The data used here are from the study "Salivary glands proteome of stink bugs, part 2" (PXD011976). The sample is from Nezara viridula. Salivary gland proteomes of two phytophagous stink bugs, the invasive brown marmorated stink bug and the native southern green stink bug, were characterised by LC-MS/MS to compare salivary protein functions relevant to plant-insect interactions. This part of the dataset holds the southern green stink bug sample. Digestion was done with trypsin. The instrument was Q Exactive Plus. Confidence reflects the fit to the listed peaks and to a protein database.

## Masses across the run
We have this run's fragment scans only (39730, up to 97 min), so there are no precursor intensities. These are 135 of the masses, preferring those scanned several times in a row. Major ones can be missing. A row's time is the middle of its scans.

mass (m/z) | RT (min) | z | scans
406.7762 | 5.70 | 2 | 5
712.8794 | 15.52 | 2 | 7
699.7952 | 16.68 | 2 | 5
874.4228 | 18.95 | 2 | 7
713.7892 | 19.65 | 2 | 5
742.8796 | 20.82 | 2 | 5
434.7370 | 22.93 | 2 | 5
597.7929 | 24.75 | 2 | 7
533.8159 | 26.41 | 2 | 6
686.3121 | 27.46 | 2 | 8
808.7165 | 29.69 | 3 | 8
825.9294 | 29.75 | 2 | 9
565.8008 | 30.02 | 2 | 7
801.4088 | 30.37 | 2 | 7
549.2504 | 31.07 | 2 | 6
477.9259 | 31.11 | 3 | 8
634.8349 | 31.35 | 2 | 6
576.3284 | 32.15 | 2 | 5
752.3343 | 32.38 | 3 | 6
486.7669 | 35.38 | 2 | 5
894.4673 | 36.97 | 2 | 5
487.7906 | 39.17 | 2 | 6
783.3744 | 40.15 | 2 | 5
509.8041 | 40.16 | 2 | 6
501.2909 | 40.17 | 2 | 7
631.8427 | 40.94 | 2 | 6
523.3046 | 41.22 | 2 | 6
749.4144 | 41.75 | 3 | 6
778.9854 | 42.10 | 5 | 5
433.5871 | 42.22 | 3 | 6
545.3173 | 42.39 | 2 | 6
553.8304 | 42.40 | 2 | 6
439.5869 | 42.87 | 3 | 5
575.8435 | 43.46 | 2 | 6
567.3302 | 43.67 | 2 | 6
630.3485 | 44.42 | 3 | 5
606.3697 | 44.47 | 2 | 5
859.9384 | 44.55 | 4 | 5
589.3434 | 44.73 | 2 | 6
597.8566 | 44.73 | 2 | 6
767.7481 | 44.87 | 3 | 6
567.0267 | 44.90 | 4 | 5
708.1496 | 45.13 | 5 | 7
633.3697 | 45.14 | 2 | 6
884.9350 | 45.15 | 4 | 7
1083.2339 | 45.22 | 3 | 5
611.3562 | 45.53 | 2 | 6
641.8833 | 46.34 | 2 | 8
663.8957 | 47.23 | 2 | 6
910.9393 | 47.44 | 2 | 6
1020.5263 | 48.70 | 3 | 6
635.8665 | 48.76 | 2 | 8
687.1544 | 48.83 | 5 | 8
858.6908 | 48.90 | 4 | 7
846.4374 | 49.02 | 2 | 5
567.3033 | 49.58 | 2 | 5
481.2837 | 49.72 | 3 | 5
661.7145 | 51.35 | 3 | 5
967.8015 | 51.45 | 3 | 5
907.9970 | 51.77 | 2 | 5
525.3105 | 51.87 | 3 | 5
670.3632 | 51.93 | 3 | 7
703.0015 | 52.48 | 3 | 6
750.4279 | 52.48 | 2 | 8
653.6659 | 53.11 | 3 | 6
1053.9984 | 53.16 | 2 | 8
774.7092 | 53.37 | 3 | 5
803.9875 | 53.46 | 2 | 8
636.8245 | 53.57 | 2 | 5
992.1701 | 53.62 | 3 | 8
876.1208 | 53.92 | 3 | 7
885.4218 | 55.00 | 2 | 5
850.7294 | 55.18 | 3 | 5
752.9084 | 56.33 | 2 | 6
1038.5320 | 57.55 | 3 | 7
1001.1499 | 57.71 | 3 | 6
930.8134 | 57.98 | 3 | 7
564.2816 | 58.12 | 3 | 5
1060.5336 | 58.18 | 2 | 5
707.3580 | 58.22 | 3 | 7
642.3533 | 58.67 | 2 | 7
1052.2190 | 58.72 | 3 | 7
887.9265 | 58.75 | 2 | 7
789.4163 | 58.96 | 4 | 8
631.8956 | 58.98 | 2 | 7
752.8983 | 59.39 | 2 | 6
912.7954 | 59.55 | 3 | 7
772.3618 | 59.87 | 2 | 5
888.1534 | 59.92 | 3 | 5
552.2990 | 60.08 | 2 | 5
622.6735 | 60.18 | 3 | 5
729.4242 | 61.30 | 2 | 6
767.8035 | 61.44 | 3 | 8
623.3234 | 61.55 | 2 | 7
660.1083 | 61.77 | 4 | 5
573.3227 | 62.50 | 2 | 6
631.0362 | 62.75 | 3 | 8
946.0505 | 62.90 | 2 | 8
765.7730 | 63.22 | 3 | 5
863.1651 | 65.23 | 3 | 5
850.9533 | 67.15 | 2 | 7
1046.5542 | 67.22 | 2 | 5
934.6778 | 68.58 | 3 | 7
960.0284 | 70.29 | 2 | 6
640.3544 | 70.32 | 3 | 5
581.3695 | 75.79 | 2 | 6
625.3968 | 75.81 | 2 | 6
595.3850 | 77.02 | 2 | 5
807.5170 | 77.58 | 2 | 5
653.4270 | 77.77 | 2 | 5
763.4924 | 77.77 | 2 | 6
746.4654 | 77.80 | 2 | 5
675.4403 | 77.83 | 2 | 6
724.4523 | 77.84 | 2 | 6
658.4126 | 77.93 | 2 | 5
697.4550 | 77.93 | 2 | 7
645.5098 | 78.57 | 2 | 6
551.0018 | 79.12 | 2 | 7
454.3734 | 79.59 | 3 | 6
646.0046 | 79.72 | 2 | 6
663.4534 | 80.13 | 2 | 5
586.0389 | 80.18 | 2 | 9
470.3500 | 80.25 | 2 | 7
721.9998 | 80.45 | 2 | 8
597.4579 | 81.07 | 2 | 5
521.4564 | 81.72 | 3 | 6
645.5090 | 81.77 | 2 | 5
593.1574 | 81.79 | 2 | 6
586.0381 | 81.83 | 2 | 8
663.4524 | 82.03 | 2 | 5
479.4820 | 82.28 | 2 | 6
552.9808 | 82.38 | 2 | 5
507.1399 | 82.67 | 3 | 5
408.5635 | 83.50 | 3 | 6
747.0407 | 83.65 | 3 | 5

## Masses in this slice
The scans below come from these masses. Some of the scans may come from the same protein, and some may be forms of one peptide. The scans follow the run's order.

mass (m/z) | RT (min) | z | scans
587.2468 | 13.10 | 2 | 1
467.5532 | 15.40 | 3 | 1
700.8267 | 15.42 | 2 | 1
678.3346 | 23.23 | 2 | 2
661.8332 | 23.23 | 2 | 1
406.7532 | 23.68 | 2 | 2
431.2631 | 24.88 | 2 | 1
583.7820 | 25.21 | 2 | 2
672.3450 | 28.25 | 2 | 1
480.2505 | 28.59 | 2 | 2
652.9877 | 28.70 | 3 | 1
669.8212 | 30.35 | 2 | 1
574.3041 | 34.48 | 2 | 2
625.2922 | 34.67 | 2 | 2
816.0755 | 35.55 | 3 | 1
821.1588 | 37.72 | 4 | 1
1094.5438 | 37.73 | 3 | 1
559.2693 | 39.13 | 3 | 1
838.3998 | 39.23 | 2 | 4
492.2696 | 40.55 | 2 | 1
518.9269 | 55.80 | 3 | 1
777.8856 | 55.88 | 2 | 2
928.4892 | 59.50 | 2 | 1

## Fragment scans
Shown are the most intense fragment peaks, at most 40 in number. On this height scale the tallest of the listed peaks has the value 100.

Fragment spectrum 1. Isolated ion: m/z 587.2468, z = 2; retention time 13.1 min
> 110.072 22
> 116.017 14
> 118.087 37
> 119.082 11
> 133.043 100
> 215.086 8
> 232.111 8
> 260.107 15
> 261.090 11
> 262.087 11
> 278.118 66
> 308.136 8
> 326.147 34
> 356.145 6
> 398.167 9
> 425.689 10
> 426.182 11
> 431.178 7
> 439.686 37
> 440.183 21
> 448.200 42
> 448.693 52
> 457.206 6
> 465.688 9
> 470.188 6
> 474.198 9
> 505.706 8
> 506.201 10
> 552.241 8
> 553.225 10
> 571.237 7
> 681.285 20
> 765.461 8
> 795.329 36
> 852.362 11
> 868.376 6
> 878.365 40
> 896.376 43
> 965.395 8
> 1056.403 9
Sequence: STHPEENTC(+57.02)V (99%)
From: Peptidase S1 domain-containing protein (NEZAVI_LOCUS10084, A0A9P0HFL5)
Annotated peaks: H immonium = 110.07; y_1 = 118.09; C(cam) immonium = 133.04; y_2-18 = 260.11; int(TC(+57.02)) = 262.09; y_2 = 278.12; b_3-18 = 308.14; b_3 = 326.15; int(PEE) = 356.15; b_7(2+) = 398.17; b_8-18(2+) = 439.69; b_8-17(2+) = 440.18; b_8(2+) = 448.69; int(PEEN) = 470.19; b_5 = 552.24; int(PEENT) = 571.24; b_6 = 681.29; b_7 = 795.33; a_8 = 868.38; b_8-18 = 878.37; b_8 = 896.38; b_9 = 1056.40

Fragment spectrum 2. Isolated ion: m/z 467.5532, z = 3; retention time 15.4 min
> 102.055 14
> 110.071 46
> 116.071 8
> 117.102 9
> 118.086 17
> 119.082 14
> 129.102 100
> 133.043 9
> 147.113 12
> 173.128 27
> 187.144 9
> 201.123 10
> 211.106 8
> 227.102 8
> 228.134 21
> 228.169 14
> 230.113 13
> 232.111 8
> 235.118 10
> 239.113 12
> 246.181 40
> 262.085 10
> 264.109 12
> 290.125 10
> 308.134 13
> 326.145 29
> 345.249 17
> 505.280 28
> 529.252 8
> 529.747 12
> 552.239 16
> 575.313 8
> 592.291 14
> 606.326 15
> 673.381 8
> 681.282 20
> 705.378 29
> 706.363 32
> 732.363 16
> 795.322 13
Compared with scan 1, the neutral mass is about 227.16 Da heavier. Recurring here: scan 1's b_3, b_5, b_6, b_7 and y_1. Shifted by that mass: scan 1's y_2 to 505.28 (y_4 here).
Sequence: STHPEENTC(+57.02)VKV (99%)
From: Peptidase S1 domain-containing protein (NEZAVI_LOCUS10084, A0A9P0HFL5)
Annotated peaks: E immonium = 102.06; H immonium = 110.07; y_1 = 118.09; C(cam) immonium = 133.04; y_3(2+) = 173.13; int(PE) = 227.10; y_2-18 = 228.17; int(HP) = 235.12; int(TH) = 239.11; y_2 = 246.18; int(TC(+57.02)) = 262.09; b_3-18 = 308.13; b_3 = 326.15; y_3 = 345.25; y_4 = 505.28; y_9-18(2+) = 529.25; y_9-17(2+) = 529.75; b_5 = 552.24; y_5 = 606.33; b_6 = 681.28; b_7 = 795.32

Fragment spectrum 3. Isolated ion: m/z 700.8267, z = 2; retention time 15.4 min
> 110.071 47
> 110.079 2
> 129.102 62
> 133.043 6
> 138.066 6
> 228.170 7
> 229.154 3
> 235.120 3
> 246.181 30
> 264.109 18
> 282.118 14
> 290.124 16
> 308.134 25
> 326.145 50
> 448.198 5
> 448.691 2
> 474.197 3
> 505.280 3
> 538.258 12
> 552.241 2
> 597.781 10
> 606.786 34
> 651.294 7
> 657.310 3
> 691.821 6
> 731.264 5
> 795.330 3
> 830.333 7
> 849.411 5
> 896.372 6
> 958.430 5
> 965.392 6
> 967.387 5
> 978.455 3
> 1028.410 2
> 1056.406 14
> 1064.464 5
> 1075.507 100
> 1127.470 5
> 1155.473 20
Same neutral mass as scan 2, at another charge and at about the same time. The peaks in common include that scan's b_3, b_5, b_7, y_2 and y_4.
Sequence: STHPEENTC(+57.02)VKV (99%)
From: Peptidase S1 domain-containing protein (NEZAVI_LOCUS10084, A0A9P0HFL5)
Annotated peaks: H immonium = 110.07; C(cam) immonium = 133.04; y_2-18 = 228.17; y_2-17 = 229.15; int(HP) = 235.12; y_2 = 246.18; b_3-18 = 308.13; b_3 = 326.15; b_8(2+) = 448.69; y_4 = 505.28; y_9(2+) = 538.26; b_5 = 552.24; y_10-18(2+) = 597.78; y_10(2+) = 606.79; y_11(2+) = 657.31; prec-18(2+) = 691.82; int(PEENTC(+57.02)) = 731.26; b_7 = 795.33; y_7 = 849.41; b_8 = 896.37; y_8 = 978.46; a_9 = 1028.41; b_9 = 1056.41; y_9 = 1075.51; a_10 = 1127.47; b_10 = 1155.47

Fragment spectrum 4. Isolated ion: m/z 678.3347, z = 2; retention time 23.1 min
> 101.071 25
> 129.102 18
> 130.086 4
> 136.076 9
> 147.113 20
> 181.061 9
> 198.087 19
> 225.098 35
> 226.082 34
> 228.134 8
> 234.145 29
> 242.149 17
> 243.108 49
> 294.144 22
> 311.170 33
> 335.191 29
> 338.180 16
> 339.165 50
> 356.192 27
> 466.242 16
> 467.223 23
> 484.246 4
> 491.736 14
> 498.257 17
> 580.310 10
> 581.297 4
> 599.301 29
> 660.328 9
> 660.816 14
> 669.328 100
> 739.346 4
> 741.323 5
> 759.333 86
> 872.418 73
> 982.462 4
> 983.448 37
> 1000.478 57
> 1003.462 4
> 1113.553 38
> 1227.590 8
Sequence: QNIQIC(+57.02)TYTSK (99%)
From: Peptidase S1 domain-containing protein (NEZAVI_LOCUS10084, A0A9P0HFL5)
Annotated peaks: a_1 = 101.07; y_1-18 = 129.10; y_1-17 = 130.09; Y immonium = 136.08; y_1 = 147.11; b_2-18 = 225.10; b_2-17 = 226.08; int(NI) = 228.13; y_2 = 234.15; int(IQ) = 242.15; b_2 = 243.11; y_3 = 335.19; b_3-18 = 338.18; b_3-17 = 339.17; b_3 = 356.19; b_4-18 = 466.24; b_4-17 = 467.22; b_4 = 484.25; y_8-18(2+) = 491.74; y_4 = 498.26; b_5-17 = 580.31; y_5-18 = 581.30; y_5 = 599.30; prec-18(2+) = 669.33; b_6-18 = 739.35; y_6-18 = 741.32; y_6 = 759.33; y_7 = 872.42; y_8-18 = 982.46; y_8-17 = 983.45; y_8 = 1000.48; b_8-18 = 1003.46; y_9 = 1113.55; y_10 = 1227.59

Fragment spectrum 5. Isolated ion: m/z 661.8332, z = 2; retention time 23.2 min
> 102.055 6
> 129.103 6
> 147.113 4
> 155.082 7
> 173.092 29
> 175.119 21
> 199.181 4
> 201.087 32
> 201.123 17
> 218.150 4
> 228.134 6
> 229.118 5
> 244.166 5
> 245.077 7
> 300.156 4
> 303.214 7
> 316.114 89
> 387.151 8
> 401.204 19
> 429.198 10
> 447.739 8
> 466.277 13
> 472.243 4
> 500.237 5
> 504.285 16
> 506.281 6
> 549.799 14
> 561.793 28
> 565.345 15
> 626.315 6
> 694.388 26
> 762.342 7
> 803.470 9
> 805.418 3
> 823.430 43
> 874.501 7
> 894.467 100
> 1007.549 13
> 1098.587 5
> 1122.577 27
Sequence: AEDIAEEVYKR (99%)
From: Cargo transport protein erv29 (NEZAVI_LOCUS11223, A0A9P0HIH6)
Annotated peaks: E immonium = 102.06; a_2 = 173.09; y_1 = 175.12; b_2 = 201.09; int(DI-28) = 201.12; int(DI) = 229.12; int(ED) = 245.08; int(DIA) = 300.16; y_2 = 303.21; b_3 = 316.11; a_4 = 401.20; b_4 = 429.20; y_7(2+) = 447.74; y_3 = 466.28; a_5 = 472.24; b_5 = 500.24; y_8(2+) = 504.29; y_9(2+) = 561.79; y_4 = 565.35; y_10(2+) = 626.32; y_5 = 694.39; y_6-18 = 805.42; y_6 = 823.43; y_7 = 894.47; y_8 = 1007.55; y_9 = 1122.58

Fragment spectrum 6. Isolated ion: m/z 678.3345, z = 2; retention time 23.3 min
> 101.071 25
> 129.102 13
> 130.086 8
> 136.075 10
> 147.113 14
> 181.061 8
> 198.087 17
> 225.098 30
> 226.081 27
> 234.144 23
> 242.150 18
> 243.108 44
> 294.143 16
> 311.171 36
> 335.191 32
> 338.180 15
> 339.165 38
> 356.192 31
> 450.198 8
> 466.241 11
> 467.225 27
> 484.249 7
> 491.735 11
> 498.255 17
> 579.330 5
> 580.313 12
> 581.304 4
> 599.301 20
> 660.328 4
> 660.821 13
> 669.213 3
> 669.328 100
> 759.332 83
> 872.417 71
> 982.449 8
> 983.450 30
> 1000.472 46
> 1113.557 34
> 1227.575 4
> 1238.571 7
Same precursor as scan 4 and at about the same time. Shared peaks include that scan's y_2, y_3, y_4, y_5, y_6, y_7, y_8 and y_9.
Sequence: QNIQIC(+57.02)TYTSK (99%)
From: Peptidase S1 domain-containing protein (NEZAVI_LOCUS10084, A0A9P0HFL5)
Annotated peaks: a_1 = 101.07; y_1-18 = 129.10; y_1-17 = 130.09; Y immonium = 136.08; y_1 = 147.11; b_2-18 = 225.10; b_2-17 = 226.08; y_2 = 234.14; int(IQ) = 242.15; b_2 = 243.11; y_3 = 335.19; b_3-18 = 338.18; b_3-17 = 339.17; b_3 = 356.19; b_4-18 = 466.24; b_4-17 = 467.23; b_4 = 484.25; y_8-18(2+) = 491.74; y_4 = 498.26; b_5-17 = 580.31; y_5 = 599.30; prec-18(2+) = 669.33; y_6 = 759.33; y_7 = 872.42; y_8-17 = 983.45; y_8 = 1000.47; y_9 = 1113.56

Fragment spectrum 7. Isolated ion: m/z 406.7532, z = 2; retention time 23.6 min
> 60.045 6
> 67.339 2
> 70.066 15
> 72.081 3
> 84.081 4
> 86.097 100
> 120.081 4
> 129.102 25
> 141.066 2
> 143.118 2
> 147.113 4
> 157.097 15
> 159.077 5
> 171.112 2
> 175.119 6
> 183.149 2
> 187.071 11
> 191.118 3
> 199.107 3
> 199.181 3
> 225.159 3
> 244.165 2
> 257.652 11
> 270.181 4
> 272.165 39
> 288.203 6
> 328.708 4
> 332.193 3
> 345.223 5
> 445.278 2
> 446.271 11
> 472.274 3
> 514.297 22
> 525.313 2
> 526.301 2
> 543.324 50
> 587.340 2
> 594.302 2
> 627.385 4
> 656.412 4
Sequence: GVLPTVAR (99%)
From: Cargo transport protein erv29 (NEZAVI_LOCUS11223, A0A9P0HIH6)
Annotated peaks: P immonium = 70.07; V immonium = 72.08; L/I immonium = 86.10; a_2 = 129.10; int(VA-28) = 143.12; b_2 = 157.10; int(VA) = 171.11; y_1 = 175.12; int(PT) = 199.11; b_3 = 270.18; y_5(2+) = 272.17; y_6(2+) = 328.71; y_3 = 345.22; y_4 = 446.27; y_5-18 = 525.31; y_5-17 = 526.30; y_5 = 543.32; y_6 = 656.41

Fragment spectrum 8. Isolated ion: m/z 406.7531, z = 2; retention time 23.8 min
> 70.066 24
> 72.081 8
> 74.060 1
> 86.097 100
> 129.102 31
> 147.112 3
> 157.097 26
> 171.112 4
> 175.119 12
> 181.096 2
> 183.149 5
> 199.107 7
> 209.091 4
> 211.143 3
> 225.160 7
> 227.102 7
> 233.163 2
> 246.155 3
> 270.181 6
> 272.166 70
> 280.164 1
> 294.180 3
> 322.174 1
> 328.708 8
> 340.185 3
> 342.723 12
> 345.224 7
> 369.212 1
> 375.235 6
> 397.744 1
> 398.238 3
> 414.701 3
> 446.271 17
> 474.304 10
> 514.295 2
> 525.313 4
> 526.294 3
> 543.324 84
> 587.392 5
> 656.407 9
Same precursor as scan 7 and at about the same time. Shared peaks include that scan's b_3, y_1, y_3, y_4, y_5, y_5(2+), y_6 and y_6(2+).
Sequence: GVLPTVAR (99%)
From: Cargo transport protein erv29 (NEZAVI_LOCUS11223, A0A9P0HIH6)
Annotated peaks: P immonium = 70.07; V immonium = 72.08; T immonium = 74.06; L/I immonium = 86.10; a_2 = 129.10; b_2 = 157.10; int(VA) = 171.11; y_1 = 175.12; int(PT-18) = 181.10; int(LP-28) = 183.15; int(PT) = 199.11; int(LP) = 211.14; y_2 = 246.16; b_3 = 270.18; y_5(2+) = 272.17; y_6(2+) = 328.71; y_3 = 345.22; int(PTVA) = 369.21; prec-18(2+) = 397.74; prec-17(2+) = 398.24; y_4 = 446.27; y_5-18 = 525.31; y_5-17 = 526.29; y_5 = 543.32; y_6 = 656.41

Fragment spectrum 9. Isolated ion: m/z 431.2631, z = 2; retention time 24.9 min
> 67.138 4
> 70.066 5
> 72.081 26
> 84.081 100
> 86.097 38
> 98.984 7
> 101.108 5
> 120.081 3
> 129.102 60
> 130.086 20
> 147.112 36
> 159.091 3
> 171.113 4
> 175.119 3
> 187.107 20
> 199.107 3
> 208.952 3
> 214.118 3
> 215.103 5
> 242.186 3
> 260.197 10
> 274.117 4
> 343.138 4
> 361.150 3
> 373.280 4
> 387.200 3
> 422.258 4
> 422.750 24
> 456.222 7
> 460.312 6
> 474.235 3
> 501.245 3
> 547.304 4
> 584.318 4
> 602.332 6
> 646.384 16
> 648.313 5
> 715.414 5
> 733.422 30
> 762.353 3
Sequence: KSWSLLK (99%)
From: Peptidase S1 domain-containing protein (NEZAVI_LOCUS10084, A0A9P0HFL5)
Annotated peaks: K-17 immonium = 84.08; L/I immonium = 86.10; a_1 = 101.11; y_1-18 = 129.10; y_1-17 = 130.09; y_1 = 147.11; W immonium = 159.09; b_2-17 = 199.11; y_2-18 = 242.19; y_2 = 260.20; int(SW) = 274.12; int(SWS-18) = 343.14; int(SWS) = 361.15; y_3 = 373.28; int(WSL) = 387.20; prec-18(2+) = 422.26; prec-17(2+) = 422.75; y_4 = 460.31; int(SWSL) = 474.24; b_5-18 = 584.32; b_5 = 602.33; b_6 = 715.41; y_6 = 733.42

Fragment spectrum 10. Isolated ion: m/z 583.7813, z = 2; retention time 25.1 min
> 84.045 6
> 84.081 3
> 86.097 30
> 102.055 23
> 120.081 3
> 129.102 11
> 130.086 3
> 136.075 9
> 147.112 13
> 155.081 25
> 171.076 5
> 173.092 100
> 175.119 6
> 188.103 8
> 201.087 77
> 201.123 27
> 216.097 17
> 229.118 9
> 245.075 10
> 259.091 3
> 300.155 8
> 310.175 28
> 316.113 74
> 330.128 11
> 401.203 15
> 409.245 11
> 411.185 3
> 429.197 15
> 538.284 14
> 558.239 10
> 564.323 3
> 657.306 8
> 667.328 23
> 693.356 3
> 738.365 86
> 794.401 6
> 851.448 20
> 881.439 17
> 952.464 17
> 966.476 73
Against scan 5, the neutral mass is about 156.10 Da lighter. Recurring here: that scan's b_2, b_3 and b_4. Shifted by that mass: scan 5's y_2 to 147.11 (y_1 here), y_3 to 310.18 (y_2 here), y_4 to 409.25 (y_3 here), y_5 to 538.28 (y_4 here), y_6 to 667.33 (y_5 here).
Sequence: AEDIAEEVYK (99%)
From: Cargo transport protein erv29 (NEZAVI_LOCUS11223, A0A9P0HIH6)
Annotated peaks: E-18 immonium = 84.05; K-17 immonium = 84.08; L/I immonium = 86.10; E immonium = 102.06; y_1-18 = 129.10; y_1-17 = 130.09; Y immonium = 136.08; y_1 = 147.11; a_2 = 173.09; b_2 = 201.09; int(DI-28) = 201.12; int(DI) = 229.12; int(ED) = 245.08; int(EE) = 259.09; int(DIA) = 300.16; y_2 = 310.18; b_3 = 316.11; int(AEE) = 330.13; a_4 = 401.20; y_3 = 409.25; b_4-18 = 411.19; b_4 = 429.20; y_4 = 538.28; y_5 = 667.33; y_6 = 738.37; y_7 = 851.45; y_8 = 966.48

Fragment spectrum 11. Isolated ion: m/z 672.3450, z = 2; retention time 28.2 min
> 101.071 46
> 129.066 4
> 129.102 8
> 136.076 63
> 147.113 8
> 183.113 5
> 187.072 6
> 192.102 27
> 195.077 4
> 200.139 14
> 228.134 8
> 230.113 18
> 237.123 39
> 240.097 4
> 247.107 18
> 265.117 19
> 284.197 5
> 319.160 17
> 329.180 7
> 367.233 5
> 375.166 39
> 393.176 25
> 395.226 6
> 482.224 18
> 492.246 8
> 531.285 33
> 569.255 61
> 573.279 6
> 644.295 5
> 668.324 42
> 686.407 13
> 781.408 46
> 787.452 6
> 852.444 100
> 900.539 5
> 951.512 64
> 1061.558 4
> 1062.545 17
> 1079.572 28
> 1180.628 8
Sequence: YTQVALVSYGDK (99%)
From: Peptidase S1 domain-containing protein (NEZAVI_LOCUS10084, A0A9P0HFL5)
Annotated peaks: Q immonium = 101.07; y_1-18 = 129.10; Y immonium = 136.08; y_1 = 147.11; int(QV-28) = 200.14; int(QV) = 228.13; int(TQ) = 230.11; a_2 = 237.12; b_2-18 = 247.11; b_2 = 265.12; int(VAL) = 284.20; y_3 = 319.16; int(TQV) = 329.18; b_3-18 = 375.17; b_3 = 393.18; y_4 = 482.22; b_4 = 492.25; y_10-18(2+) = 531.29; y_5 = 569.26; y_6 = 668.32; y_7 = 781.41; y_8 = 852.44; y_9 = 951.51; y_10-18 = 1061.56; y_10-17 = 1062.55; y_10 = 1079.57; y_11 = 1180.63

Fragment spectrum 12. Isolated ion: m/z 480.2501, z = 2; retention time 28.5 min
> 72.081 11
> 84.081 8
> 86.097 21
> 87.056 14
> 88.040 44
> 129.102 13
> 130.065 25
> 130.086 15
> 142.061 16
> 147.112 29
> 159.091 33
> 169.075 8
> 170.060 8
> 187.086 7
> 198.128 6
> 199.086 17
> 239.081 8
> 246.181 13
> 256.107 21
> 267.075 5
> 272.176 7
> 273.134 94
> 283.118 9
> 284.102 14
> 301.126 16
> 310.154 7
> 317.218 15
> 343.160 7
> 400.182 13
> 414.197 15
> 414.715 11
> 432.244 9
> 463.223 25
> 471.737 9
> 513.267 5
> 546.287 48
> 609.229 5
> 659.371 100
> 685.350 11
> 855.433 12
Sequence: NWINDAVK (99%)
From: Peptidase S1 domain-containing protein (NEZAVI_LOCUS10084, A0A9P0HFL5)
Annotated peaks: V immonium = 72.08; K-17 immonium = 84.08; L/I immonium = 86.10; a_1 = 87.06; D immonium = 88.04; y_1-18 = 129.10; y_1-17 = 130.09; y_1 = 147.11; W immonium = 159.09; y_2 = 246.18; a_2 = 273.13; b_2-18 = 283.12; b_2-17 = 284.10; b_2 = 301.13; y_3 = 317.22; int(IND) = 343.16; int(NDAV) = 400.18; int(INDA) = 414.20; y_7-17(2+) = 414.72; y_4 = 432.24; prec-17(2+) = 471.74; y_5 = 546.29; y_6 = 659.37

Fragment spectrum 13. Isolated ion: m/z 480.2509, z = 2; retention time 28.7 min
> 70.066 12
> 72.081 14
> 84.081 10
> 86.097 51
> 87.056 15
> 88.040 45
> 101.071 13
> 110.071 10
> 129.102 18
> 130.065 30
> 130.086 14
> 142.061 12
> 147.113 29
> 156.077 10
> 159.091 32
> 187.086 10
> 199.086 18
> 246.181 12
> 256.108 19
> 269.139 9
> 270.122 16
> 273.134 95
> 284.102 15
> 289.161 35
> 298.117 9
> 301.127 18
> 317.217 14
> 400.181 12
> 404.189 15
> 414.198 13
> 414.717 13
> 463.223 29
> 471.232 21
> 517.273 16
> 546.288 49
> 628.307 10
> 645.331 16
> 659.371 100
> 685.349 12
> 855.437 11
Same precursor as scan 12 and at about the same time. Shared peaks include scan 12's b_2, y_1, y_2, y_3, y_5 and y_6.
Sequence: NWINDAVK (99%)
From: Peptidase S1 domain-containing protein (NEZAVI_LOCUS10084, A0A9P0HFL5)
Annotated peaks: V immonium = 72.08; K-17 immonium = 84.08; L/I immonium = 86.10; a_1 = 87.06; D immonium = 88.04; y_1-18 = 129.10; y_1-17 = 130.09; y_1 = 147.11; W immonium = 159.09; y_2 = 246.18; a_2 = 273.13; b_2-17 = 284.10; b_2 = 301.13; y_3 = 317.22; int(NDAV) = 400.18; int(INDA) = 414.20; y_7-17(2+) = 414.72; y_5 = 546.29; y_6 = 659.37

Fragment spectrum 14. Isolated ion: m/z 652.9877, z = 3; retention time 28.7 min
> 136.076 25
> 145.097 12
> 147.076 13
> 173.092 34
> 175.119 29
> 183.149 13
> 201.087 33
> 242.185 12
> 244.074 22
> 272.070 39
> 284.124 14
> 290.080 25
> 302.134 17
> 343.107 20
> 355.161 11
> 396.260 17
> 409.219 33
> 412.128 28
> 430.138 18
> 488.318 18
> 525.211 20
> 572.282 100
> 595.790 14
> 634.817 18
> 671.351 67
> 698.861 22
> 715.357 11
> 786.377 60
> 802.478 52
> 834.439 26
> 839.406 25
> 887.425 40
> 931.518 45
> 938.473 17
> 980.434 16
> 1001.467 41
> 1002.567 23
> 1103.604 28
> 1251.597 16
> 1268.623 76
Sequence: EC(+57.02)ASLKPAVNTDVYAYR (99%)
From: Peptidase S1 domain-containing protein (NEZAVI_LOCUS10084, A0A9P0HFL5)
Annotated peaks: Y immonium = 136.08; y_1 = 175.12; int(LK) = 242.19; b_2-18 = 272.07; b_2 = 290.08; b_3-18 = 343.11; int(KPAV) = 396.26; y_3 = 409.22; b_4-18 = 430.14; y_4 = 572.28; y_11(2+) = 634.82; y_5 = 671.35; y_12(2+) = 698.86; b_7 = 786.38; y_15(2+) = 834.44; b_8-18 = 839.41; y_7 = 887.43; b_9-18 = 938.47; y_8 = 1001.47; y_11-17 = 1251.60; y_11 = 1268.62

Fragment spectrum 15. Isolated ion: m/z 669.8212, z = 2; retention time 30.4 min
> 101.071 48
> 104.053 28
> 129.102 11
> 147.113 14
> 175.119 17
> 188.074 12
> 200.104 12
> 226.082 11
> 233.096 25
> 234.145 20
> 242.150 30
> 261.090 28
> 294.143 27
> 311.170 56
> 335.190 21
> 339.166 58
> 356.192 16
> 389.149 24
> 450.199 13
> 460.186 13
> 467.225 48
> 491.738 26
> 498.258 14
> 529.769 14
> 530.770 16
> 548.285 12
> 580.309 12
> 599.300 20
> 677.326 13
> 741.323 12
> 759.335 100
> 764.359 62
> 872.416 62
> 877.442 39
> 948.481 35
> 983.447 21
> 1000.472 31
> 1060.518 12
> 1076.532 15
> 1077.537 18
Against scan 6, this peptide measures about 17.03 Da lighter. Recurring here: scan 6's y_1, y_2, y_3, y_4, y_5, y_6, y_7 and y_8. Moved by the same mass: scan 6's b_2 to 226.08, b_3 to 339.17, b_4 to 467.23.
Sequence: (-17.03)-QNIQIC(+57.02)TYTSK (99%)
From: Peptidase S1 domain-containing protein (NEZAVI_LOCUS10084, A0A9P0HFL5)
Annotated peaks: Q immonium = 101.07; y_1-18 = 129.10; y_1 = 147.11; b_2 = 226.08; y_2 = 234.15; int(IQ) = 242.15; a_3 = 311.17; y_3 = 335.19; b_3 = 339.17; int(NIQ) = 356.19; b_4-17 = 450.20; b_4 = 467.23; y_8-18(2+) = 491.74; y_4 = 498.26; y_9-18(2+) = 548.29; b_5 = 580.31; y_5 = 599.30; y_6-18 = 741.32; y_6 = 759.34; y_7 = 872.42; y_8-17 = 983.45; y_8 = 1000.47

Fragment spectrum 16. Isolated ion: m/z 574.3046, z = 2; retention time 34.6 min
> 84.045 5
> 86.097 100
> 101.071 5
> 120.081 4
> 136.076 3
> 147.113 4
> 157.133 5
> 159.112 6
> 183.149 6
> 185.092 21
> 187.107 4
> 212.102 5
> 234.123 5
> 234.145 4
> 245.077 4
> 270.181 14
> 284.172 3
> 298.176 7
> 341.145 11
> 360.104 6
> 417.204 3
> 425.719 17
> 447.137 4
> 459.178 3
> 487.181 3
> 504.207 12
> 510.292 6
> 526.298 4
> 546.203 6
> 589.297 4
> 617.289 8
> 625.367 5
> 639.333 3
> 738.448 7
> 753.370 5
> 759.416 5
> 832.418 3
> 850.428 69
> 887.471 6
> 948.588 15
Sequence: (+42.01)-AAIPNEYLSK (99%)
From: Cargo transport protein erv29 (NEZAVI_LOCUS11223, A0A9P0HIH6)
Annotated peaks: E-18 immonium = 84.05; L/I immonium = 86.10; Y immonium = 136.08; y_1 = 147.11; b_2 = 185.09; int(PN) = 212.10; y_2 = 234.15; a_3 = 270.18; b_3 = 298.18; int(PNE) = 341.15; y_7-17(2+) = 417.20; y_7(2+) = 425.72; int(PNEY) = 504.21; y_4 = 510.29; int(PNEYL) = 617.29; y_5 = 639.33; y_6 = 753.37; y_7-18 = 832.42; y_7 = 850.43

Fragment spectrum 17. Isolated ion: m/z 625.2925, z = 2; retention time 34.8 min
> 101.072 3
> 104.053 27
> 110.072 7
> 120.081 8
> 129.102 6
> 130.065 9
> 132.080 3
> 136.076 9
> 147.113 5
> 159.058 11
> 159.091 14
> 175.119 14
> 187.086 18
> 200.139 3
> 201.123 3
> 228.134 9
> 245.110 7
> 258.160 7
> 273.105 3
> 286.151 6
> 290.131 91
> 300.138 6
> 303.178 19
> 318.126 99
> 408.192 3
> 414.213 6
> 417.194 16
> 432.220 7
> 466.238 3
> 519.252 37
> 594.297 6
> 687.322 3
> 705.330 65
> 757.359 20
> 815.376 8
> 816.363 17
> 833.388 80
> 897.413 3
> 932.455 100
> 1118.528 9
Sequence: MWVQWSEQR (99%)
From: Cargo transport protein erv29 (NEZAVI_LOCUS11223, A0A9P0HIH6)
Annotated peaks: Q immonium = 101.07; M immonium = 104.05; W immonium = 159.09; y_1 = 175.12; int(VQ-28) = 200.14; int(VQ) = 228.13; y_2-17 = 286.15; a_2 = 290.13; y_2 = 303.18; b_2 = 318.13; y_6-18(2+) = 408.19; y_3-18 = 414.21; b_3 = 417.19; y_3 = 432.22; y_4 = 519.25; y_5-18 = 687.32; y_5 = 705.33; y_6-18 = 815.38; y_6-17 = 816.36; y_6 = 833.39; y_7 = 932.46; y_8 = 1118.53

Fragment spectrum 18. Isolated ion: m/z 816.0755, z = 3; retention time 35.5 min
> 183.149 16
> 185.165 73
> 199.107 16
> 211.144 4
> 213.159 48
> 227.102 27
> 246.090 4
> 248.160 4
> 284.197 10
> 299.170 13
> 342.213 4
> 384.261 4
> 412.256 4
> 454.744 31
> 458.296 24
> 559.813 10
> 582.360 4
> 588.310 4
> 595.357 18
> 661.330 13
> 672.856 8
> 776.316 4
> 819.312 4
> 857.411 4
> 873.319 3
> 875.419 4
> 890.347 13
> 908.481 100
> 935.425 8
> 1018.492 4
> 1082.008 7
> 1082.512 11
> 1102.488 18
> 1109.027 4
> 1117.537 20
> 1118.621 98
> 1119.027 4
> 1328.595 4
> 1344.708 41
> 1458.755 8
Sequence: VIAGAGLDC(+57.02)MNPEPIPTDHPLTK (99%)
From: Glyoxylate reductase/hydroxypyruvate reductase (NEZAVI_LOCUS6763, A0A9P0H7D7)
Annotated peaks: int(PI-28) = 183.15; a_2 = 185.17; int(PT) = 199.11; int(PI) = 211.14; b_2 = 213.16; int(PE) = 227.10; int(MN) = 246.09; y_2 = 248.16; b_3 = 284.20; int(GAGL) = 299.17; a_5 = 384.26; b_5 = 412.26; y_8(2+) = 454.74; y_4 = 458.30; y_10(2+) = 559.81; b_7 = 582.36; y_5 = 595.36; int(PIPTDH) = 661.33; y_12(2+) = 672.86; b_9 = 857.41; y_15(2+) = 875.42; y_8 = 908.48; y_20(2+) = 1082.01; y_20(2+) isotope = 1082.51; b_11 = 1102.49; y_21-17(2+) = 1109.03; y_21(2+) = 1117.54; y_10 = 1118.62; b_13 = 1328.60; y_12 = 1344.71; y_13 = 1458.76

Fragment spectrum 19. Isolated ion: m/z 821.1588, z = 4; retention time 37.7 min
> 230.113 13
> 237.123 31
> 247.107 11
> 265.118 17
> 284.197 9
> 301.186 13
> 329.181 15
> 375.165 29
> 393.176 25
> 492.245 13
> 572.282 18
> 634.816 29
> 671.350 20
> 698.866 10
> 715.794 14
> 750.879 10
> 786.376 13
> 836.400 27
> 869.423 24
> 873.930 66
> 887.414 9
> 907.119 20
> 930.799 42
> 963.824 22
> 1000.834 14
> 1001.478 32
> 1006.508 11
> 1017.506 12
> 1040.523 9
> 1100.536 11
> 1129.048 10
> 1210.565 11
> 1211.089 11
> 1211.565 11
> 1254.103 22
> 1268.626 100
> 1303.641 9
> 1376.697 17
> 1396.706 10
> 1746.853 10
Relative to scan 14, this peptide measures about 1324.66 Da heavier. Shared peaks include scan 14's y_4, y_5, y_7, y_8, y_11, y_11(2+) and y_12(2+).
Sequence: YTQVALVSYGDKEC(+57.02)ASLKPAVNTDVYAYR (99%)
From: Peptidase S1 domain-containing protein (NEZAVI_LOCUS10084, A0A9P0HFL5)
Annotated peaks: int(TQ) = 230.11; a_2 = 237.12; b_2-18 = 247.11; b_2 = 265.12; int(VAL) = 284.20; int(TQV) = 329.18; b_3-18 = 375.17; b_3 = 393.18; b_4 = 492.25; y_4 = 572.28; y_11(2+) = 634.82; y_5 = 671.35; y_12(2+) = 698.87; y_6 = 786.38; y_22(3+) = 836.40; y_23(3+) = 869.42; y_7 = 887.41; y_24(3+) = 907.12; y_25(3+) = 930.80; y_26(3+) = 963.82; y_8 = 1001.48; y_27(3+) = 1006.51; y_9 = 1100.54; y_20(2+) = 1129.05; y_21(2+) = 1210.57; y_22(2+) = 1254.10; y_11 = 1268.63; y_23(2+) = 1303.64; y_12 = 1396.71

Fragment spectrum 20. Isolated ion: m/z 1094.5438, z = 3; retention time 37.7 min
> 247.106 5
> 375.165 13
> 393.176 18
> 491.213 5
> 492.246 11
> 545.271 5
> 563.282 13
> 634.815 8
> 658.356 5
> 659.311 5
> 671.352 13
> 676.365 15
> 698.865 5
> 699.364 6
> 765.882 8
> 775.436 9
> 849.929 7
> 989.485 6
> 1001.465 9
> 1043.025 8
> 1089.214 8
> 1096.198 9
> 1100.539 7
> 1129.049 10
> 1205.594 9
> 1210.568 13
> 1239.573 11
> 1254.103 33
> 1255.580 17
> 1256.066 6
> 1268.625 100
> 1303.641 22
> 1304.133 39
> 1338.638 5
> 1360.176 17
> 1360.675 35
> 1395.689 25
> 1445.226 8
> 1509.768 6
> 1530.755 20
The same neutral mass as scan 19, in a different charge state and at about the same time. The peaks in common include that scan's y_9, y_11, y_11(2+), y_12(2+), y_20(2+), y_21(2+), y_22(2+) and y_23(2+).
Sequence: YTQVALVSYGDKEC(+57.02)ASLKPAVNTDVYAYR (90%)
From: Peptidase S1 domain-containing protein (NEZAVI_LOCUS10084, A0A9P0HFL5)
Annotated peaks: b_2-18 = 247.11; b_3-18 = 375.17; b_3 = 393.18; b_4 = 492.25; b_5-18 = 545.27; b_5 = 563.28; y_11(2+) = 634.82; b_6-18 = 658.36; y_5 = 671.35; b_6 = 676.37; y_12(2+) = 698.87; y_12(2+) isotope = 699.36; b_7 = 775.44; y_8 = 1001.47; y_18(2+) = 1043.03; y_9 = 1100.54; y_20(2+) = 1129.05; y_21(2+) = 1210.57; y_22(2+) = 1254.10; y_11 = 1268.63; y_23(2+) = 1303.64; y_23(2+) isotope = 1304.13; y_24(2+) = 1360.18; y_24(2+) isotope = 1360.68; y_25(2+) = 1395.69; y_26(2+) = 1445.23

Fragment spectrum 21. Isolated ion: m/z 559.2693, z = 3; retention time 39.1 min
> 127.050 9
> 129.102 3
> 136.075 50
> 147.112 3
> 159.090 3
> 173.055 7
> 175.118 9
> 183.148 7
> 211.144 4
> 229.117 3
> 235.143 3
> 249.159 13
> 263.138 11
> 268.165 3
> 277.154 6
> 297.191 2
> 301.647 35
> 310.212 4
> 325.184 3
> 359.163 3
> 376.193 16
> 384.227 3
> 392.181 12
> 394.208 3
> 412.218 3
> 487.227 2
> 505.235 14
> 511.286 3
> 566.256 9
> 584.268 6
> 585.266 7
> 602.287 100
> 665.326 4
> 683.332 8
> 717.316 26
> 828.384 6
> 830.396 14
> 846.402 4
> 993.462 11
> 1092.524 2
Sequence: GDSGGPLVYLDPESNR (99%)
From: Peptidase S1 domain-containing protein (NEZAVI_LOCUS10084, A0A9P0HFL5)
Annotated peaks: Y immonium = 136.08; b_2 = 173.06; y_1 = 175.12; int(PL-28) = 183.15; int(PL) = 211.14; int(LD) = 229.12; int(VY-28) = 235.14; int(YL-28) = 249.16; int(VY) = 263.14; int(GPL) = 268.17; int(YL) = 277.15; y_5(2+) = 301.65; int(PLV) = 310.21; int(GGPL) = 325.18; y_6(2+) = 359.16; y_3 = 376.19; int(YLD) = 392.18; y_4-18 = 487.23; y_4 = 505.24; b_7-18 = 566.26; b_7 = 584.27; y_5-17 = 585.27; y_5 = 602.29; b_8-18 = 665.33; b_8 = 683.33; y_6 = 717.32; b_9-18 = 828.38; y_7 = 830.40; b_9 = 846.40; y_8 = 993.46; y_9 = 1092.52

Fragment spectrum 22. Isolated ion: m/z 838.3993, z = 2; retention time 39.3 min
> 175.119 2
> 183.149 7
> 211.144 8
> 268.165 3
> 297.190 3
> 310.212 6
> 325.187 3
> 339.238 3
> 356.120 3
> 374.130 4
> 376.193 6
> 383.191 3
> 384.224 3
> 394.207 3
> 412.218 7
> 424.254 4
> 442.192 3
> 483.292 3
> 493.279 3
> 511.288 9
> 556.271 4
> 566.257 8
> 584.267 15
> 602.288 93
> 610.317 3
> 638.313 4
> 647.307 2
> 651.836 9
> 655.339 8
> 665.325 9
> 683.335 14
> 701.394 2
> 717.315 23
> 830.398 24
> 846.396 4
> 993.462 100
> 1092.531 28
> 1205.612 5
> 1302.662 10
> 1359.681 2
Same neutral mass as scan 21, at another charge and at about the same time. Shared peaks include scan 21's b_9, y_1, y_3, y_5, y_6, y_7, y_8 and y_9.
Sequence: GDSGGPLVYLDPESNR (99%)
From: Peptidase S1 domain-containing protein (NEZAVI_LOCUS10084, A0A9P0HFL5)
Annotated peaks: y_1 = 175.12; int(PL-28) = 183.15; int(PL) = 211.14; int(GPL) = 268.17; int(PLV) = 310.21; int(GGPL) = 325.19; b_5-18 = 356.12; b_5 = 374.13; y_3 = 376.19; a_7 = 556.27; b_7-18 = 566.26; b_7 = 584.27; y_5 = 602.29; y_11(2+) = 651.84; a_8 = 655.34; b_8-18 = 665.33; b_8 = 683.34; y_6 = 717.32; y_7 = 830.40; b_9 = 846.40; y_8 = 993.46; y_9 = 1092.53; y_10 = 1205.61; y_11 = 1302.66; y_12 = 1359.68

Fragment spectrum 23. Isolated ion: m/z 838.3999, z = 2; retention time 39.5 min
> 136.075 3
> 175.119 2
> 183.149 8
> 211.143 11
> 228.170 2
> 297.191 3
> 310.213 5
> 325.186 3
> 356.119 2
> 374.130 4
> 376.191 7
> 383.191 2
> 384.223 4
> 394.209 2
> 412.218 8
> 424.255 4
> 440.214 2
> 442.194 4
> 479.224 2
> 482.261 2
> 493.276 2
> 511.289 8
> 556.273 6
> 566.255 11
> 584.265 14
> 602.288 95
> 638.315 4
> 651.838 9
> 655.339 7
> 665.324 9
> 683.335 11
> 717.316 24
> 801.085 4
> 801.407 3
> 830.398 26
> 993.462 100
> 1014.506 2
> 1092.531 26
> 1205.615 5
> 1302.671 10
Same neutral mass as scan 21, at another charge and at about the same time. The peaks in common include scan 21's b_8, y_1, y_3, y_5, y_6, y_7, y_8 and y_9.
Sequence: GDSGGPLVYLDPESNR (99%)
From: Peptidase S1 domain-containing protein (NEZAVI_LOCUS10084, A0A9P0HFL5)
Annotated peaks: Y immonium = 136.08; y_1 = 175.12; int(PL-28) = 183.15; int(PL) = 211.14; int(PLV) = 310.21; int(GGPL) = 325.19; b_5-18 = 356.12; b_5 = 374.13; y_3 = 376.19; a_7 = 556.27; b_7-18 = 566.26; b_7 = 584.27; y_5 = 602.29; y_11(2+) = 651.84; a_8 = 655.34; b_8-18 = 665.32; b_8 = 683.34; y_6 = 717.32; y_7 = 830.40; y_8 = 993.46; y_9 = 1092.53; y_10 = 1205.62; y_11 = 1302.67

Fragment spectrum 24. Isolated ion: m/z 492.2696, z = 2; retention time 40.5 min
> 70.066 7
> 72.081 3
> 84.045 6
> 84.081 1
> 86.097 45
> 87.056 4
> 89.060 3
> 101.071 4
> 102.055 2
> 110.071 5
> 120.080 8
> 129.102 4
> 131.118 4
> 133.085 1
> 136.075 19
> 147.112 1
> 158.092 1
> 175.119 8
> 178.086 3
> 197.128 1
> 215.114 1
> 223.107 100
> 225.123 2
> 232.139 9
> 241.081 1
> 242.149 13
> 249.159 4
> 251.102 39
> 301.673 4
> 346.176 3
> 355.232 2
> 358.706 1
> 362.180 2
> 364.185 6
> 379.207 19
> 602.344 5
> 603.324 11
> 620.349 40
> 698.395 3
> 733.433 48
Sequence: SYLQLFGR (99%)
From: Cargo transport protein erv29 (NEZAVI_LOCUS11223, A0A9P0HIH6)
Annotated peaks: Q-17 immonium = 84.05; L/I immonium = 86.10; Q immonium = 101.07; F immonium = 120.08; Y immonium = 136.08; y_1-17 = 158.09; y_1 = 175.12; y_2-17 = 215.11; a_2 = 223.11; y_2 = 232.14; int(LQ) = 242.15; b_2 = 251.10; b_3-18 = 346.18; int(LQL) = 355.23; y_6-17(2+) = 358.71; y_3-17 = 362.18; b_3 = 364.19; y_3 = 379.21; y_5-17 = 603.32; y_5 = 620.35; y_6 = 733.43

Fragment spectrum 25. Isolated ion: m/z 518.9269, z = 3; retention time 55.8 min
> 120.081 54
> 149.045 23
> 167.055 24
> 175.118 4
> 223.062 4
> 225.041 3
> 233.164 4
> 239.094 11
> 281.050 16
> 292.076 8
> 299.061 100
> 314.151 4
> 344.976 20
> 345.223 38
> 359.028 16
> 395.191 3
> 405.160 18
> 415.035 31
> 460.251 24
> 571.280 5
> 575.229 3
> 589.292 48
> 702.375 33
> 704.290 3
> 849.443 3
Sequence: MC(+57.02)LISTFLEDGIR (99%)
From: Cargo transport protein erv29 (NEZAVI_LOCUS11223, A0A9P0HIH6)
Annotated peaks: F immonium = 120.08; y_1 = 175.12; b_2 = 292.08; y_3 = 345.22; b_3 = 405.16; y_4 = 460.25; y_5-18 = 571.28; y_5 = 589.29; y_6 = 702.38; y_7 = 849.44

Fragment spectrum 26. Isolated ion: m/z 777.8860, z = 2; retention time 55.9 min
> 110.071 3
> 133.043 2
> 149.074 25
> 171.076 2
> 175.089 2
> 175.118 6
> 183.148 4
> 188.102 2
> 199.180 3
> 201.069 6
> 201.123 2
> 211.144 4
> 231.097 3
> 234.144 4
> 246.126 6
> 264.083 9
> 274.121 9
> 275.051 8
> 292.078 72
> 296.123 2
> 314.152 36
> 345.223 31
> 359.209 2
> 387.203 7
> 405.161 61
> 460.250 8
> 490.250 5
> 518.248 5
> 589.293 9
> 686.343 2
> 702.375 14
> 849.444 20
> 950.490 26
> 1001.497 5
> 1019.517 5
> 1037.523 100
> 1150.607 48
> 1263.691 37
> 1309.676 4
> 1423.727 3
Same neutral mass as scan 25, at another charge and at about the same time. The peaks in common include scan 25's b_2, b_3, y_1, y_3, y_4, y_5, y_6 and y_7.
Sequence: MC(+57.02)LISTFLEDGIR (99%)
From: Cargo transport protein erv29 (NEZAVI_LOCUS11223, A0A9P0HIH6)
Annotated peaks: C(cam) immonium = 133.04; y_1 = 175.12; int(IS) = 201.12; int(C(+57.02)L-28) = 246.13; a_2 = 264.08; int(C(+57.02)L) = 274.12; b_2 = 292.08; y_3 = 345.22; int(C(+57.02)LI) = 387.20; b_3 = 405.16; y_4 = 460.25; a_4 = 490.25; b_4 = 518.25; y_5 = 589.29; y_6 = 702.38; y_7 = 849.44; y_8 = 950.49; y_9-18 = 1019.52; y_9 = 1037.52; y_10 = 1150.61; y_11 = 1263.69; y_12 = 1423.73

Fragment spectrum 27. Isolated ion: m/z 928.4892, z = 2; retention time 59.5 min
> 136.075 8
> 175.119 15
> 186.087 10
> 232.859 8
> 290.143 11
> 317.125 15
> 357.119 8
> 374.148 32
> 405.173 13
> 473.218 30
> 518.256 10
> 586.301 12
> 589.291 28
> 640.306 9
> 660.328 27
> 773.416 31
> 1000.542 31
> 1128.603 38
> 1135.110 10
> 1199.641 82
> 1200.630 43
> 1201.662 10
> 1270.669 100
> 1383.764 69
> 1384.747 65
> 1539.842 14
Sequence: NAMGVLAAQNILAALDDR (99%)
From: Glyoxylate reductase/hydroxypyruvate reductase (NEZAVI_LOCUS6763, A0A9P0H7D7)
Annotated peaks: y_1 = 175.12; b_2 = 186.09; y_2 = 290.14; b_3 = 317.13; b_4-17 = 357.12; b_4 = 374.15; y_3 = 405.17; b_5 = 473.22; y_4 = 518.26; b_6 = 586.30; y_5 = 589.29; b_7-17 = 640.31; y_6 = 660.33; y_7 = 773.42; y_9 = 1000.54; y_10 = 1128.60; y_11 = 1199.64; y_12 = 1270.67; y_13 = 1383.76; y_15 = 1539.84

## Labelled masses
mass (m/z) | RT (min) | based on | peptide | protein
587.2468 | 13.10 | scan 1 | STHPEENTC(+57.02)V | Peptidase S1 domain-containing protein (A0A9P0HFL5)
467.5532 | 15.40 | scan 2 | STHPEENTC(+57.02)VKV | Peptidase S1 domain-containing protein (A0A9P0HFL5)
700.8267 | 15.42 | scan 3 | STHPEENTC(+57.02)VKV | Peptidase S1 domain-containing protein (A0A9P0HFL5)
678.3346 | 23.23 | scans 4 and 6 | QNIQIC(+57.02)TYTSK | Peptidase S1 domain-containing protein (A0A9P0HFL5)
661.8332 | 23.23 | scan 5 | AEDIAEEVYKR | Cargo transport protein erv29 (A0A9P0HIH6)
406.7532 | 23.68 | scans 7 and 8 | GVLPTVAR | Cargo transport protein erv29 (A0A9P0HIH6)
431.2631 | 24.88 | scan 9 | KSWSLLK | Peptidase S1 domain-containing protein (A0A9P0HFL5)
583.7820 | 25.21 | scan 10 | AEDIAEEVYK | Cargo transport protein erv29 (A0A9P0HIH6)
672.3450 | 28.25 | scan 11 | YTQVALVSYGDK | Peptidase S1 domain-containing protein (A0A9P0HFL5)
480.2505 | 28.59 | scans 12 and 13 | NWINDAVK | Peptidase S1 domain-containing protein (A0A9P0HFL5)
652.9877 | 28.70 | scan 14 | EC(+57.02)ASLKPAVNTDVYAYR | Peptidase S1 domain-containing protein (A0A9P0HFL5)
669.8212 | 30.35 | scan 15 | (-17.03)-QNIQIC(+57.02)TYTSK | Peptidase S1 domain-containing protein (A0A9P0HFL5)
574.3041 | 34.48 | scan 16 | (+42.01)-AAIPNEYLSK | Cargo transport protein erv29 (A0A9P0HIH6)
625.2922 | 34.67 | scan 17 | MWVQWSEQR | Cargo transport protein erv29 (A0A9P0HIH6)
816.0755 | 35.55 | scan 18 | VIAGAGLDC(+57.02)MNPEPIPTDHPLTK | Glyoxylate reductase/hydroxypyruvate reductase (A0A9P0H7D7)
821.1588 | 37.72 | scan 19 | YTQVALVSYGDKEC(+57.02)ASLKPAVNTDVYAYR | Peptidase S1 domain-containing protein (A0A9P0HFL5)
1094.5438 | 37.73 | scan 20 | YTQVALVSYGDKEC(+57.02)ASLKPAVNTDVYAYR | Peptidase S1 domain-containing protein (A0A9P0HFL5)
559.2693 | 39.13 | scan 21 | GDSGGPLVYLDPESNR | Peptidase S1 domain-containing protein (A0A9P0HFL5)
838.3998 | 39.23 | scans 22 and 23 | GDSGGPLVYLDPESNR | Peptidase S1 domain-containing protein (A0A9P0HFL5)
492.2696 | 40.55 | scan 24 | SYLQLFGR | Cargo transport protein erv29 (A0A9P0HIH6)
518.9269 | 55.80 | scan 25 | MC(+57.02)LISTFLEDGIR | Cargo transport protein erv29 (A0A9P0HIH6)
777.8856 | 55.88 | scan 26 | MC(+57.02)LISTFLEDGIR | Cargo transport protein erv29 (A0A9P0HIH6)
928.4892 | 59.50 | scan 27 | NAMGVLAAQNILAALDDR | Glyoxylate reductase/hydroxypyruvate reductase (A0A9P0H7D7)

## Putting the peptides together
- Scans 1, 2, 3, 4, 6, 9, 11, 12, 13, 14, 15, 19, 20, 21, 22 and 23: 9 peptides of Peptidase S1 domain-containing protein (NEZAVI_LOCUS10084, A0A9P0HFL5). These scans cover residues 187-204 and 210-274 of its 274 residues.
- Scans 5, 7, 8, 10, 16, 17, 24, 25 and 26: 7 peptides of Cargo transport protein erv29 (NEZAVI_LOCUS11223, A0A9P0HIH6). These scans cover residues 2-22, 25-54 and 157-164 of its 271 residues.
- Scans 18 and 27: 2 peptides of Glyoxylate reductase/hydroxypyruvate reductase (NEZAVI_LOCUS6763, A0A9P0H7D7). These scans cover residues 295-317 and 336-353 of its 361 residues.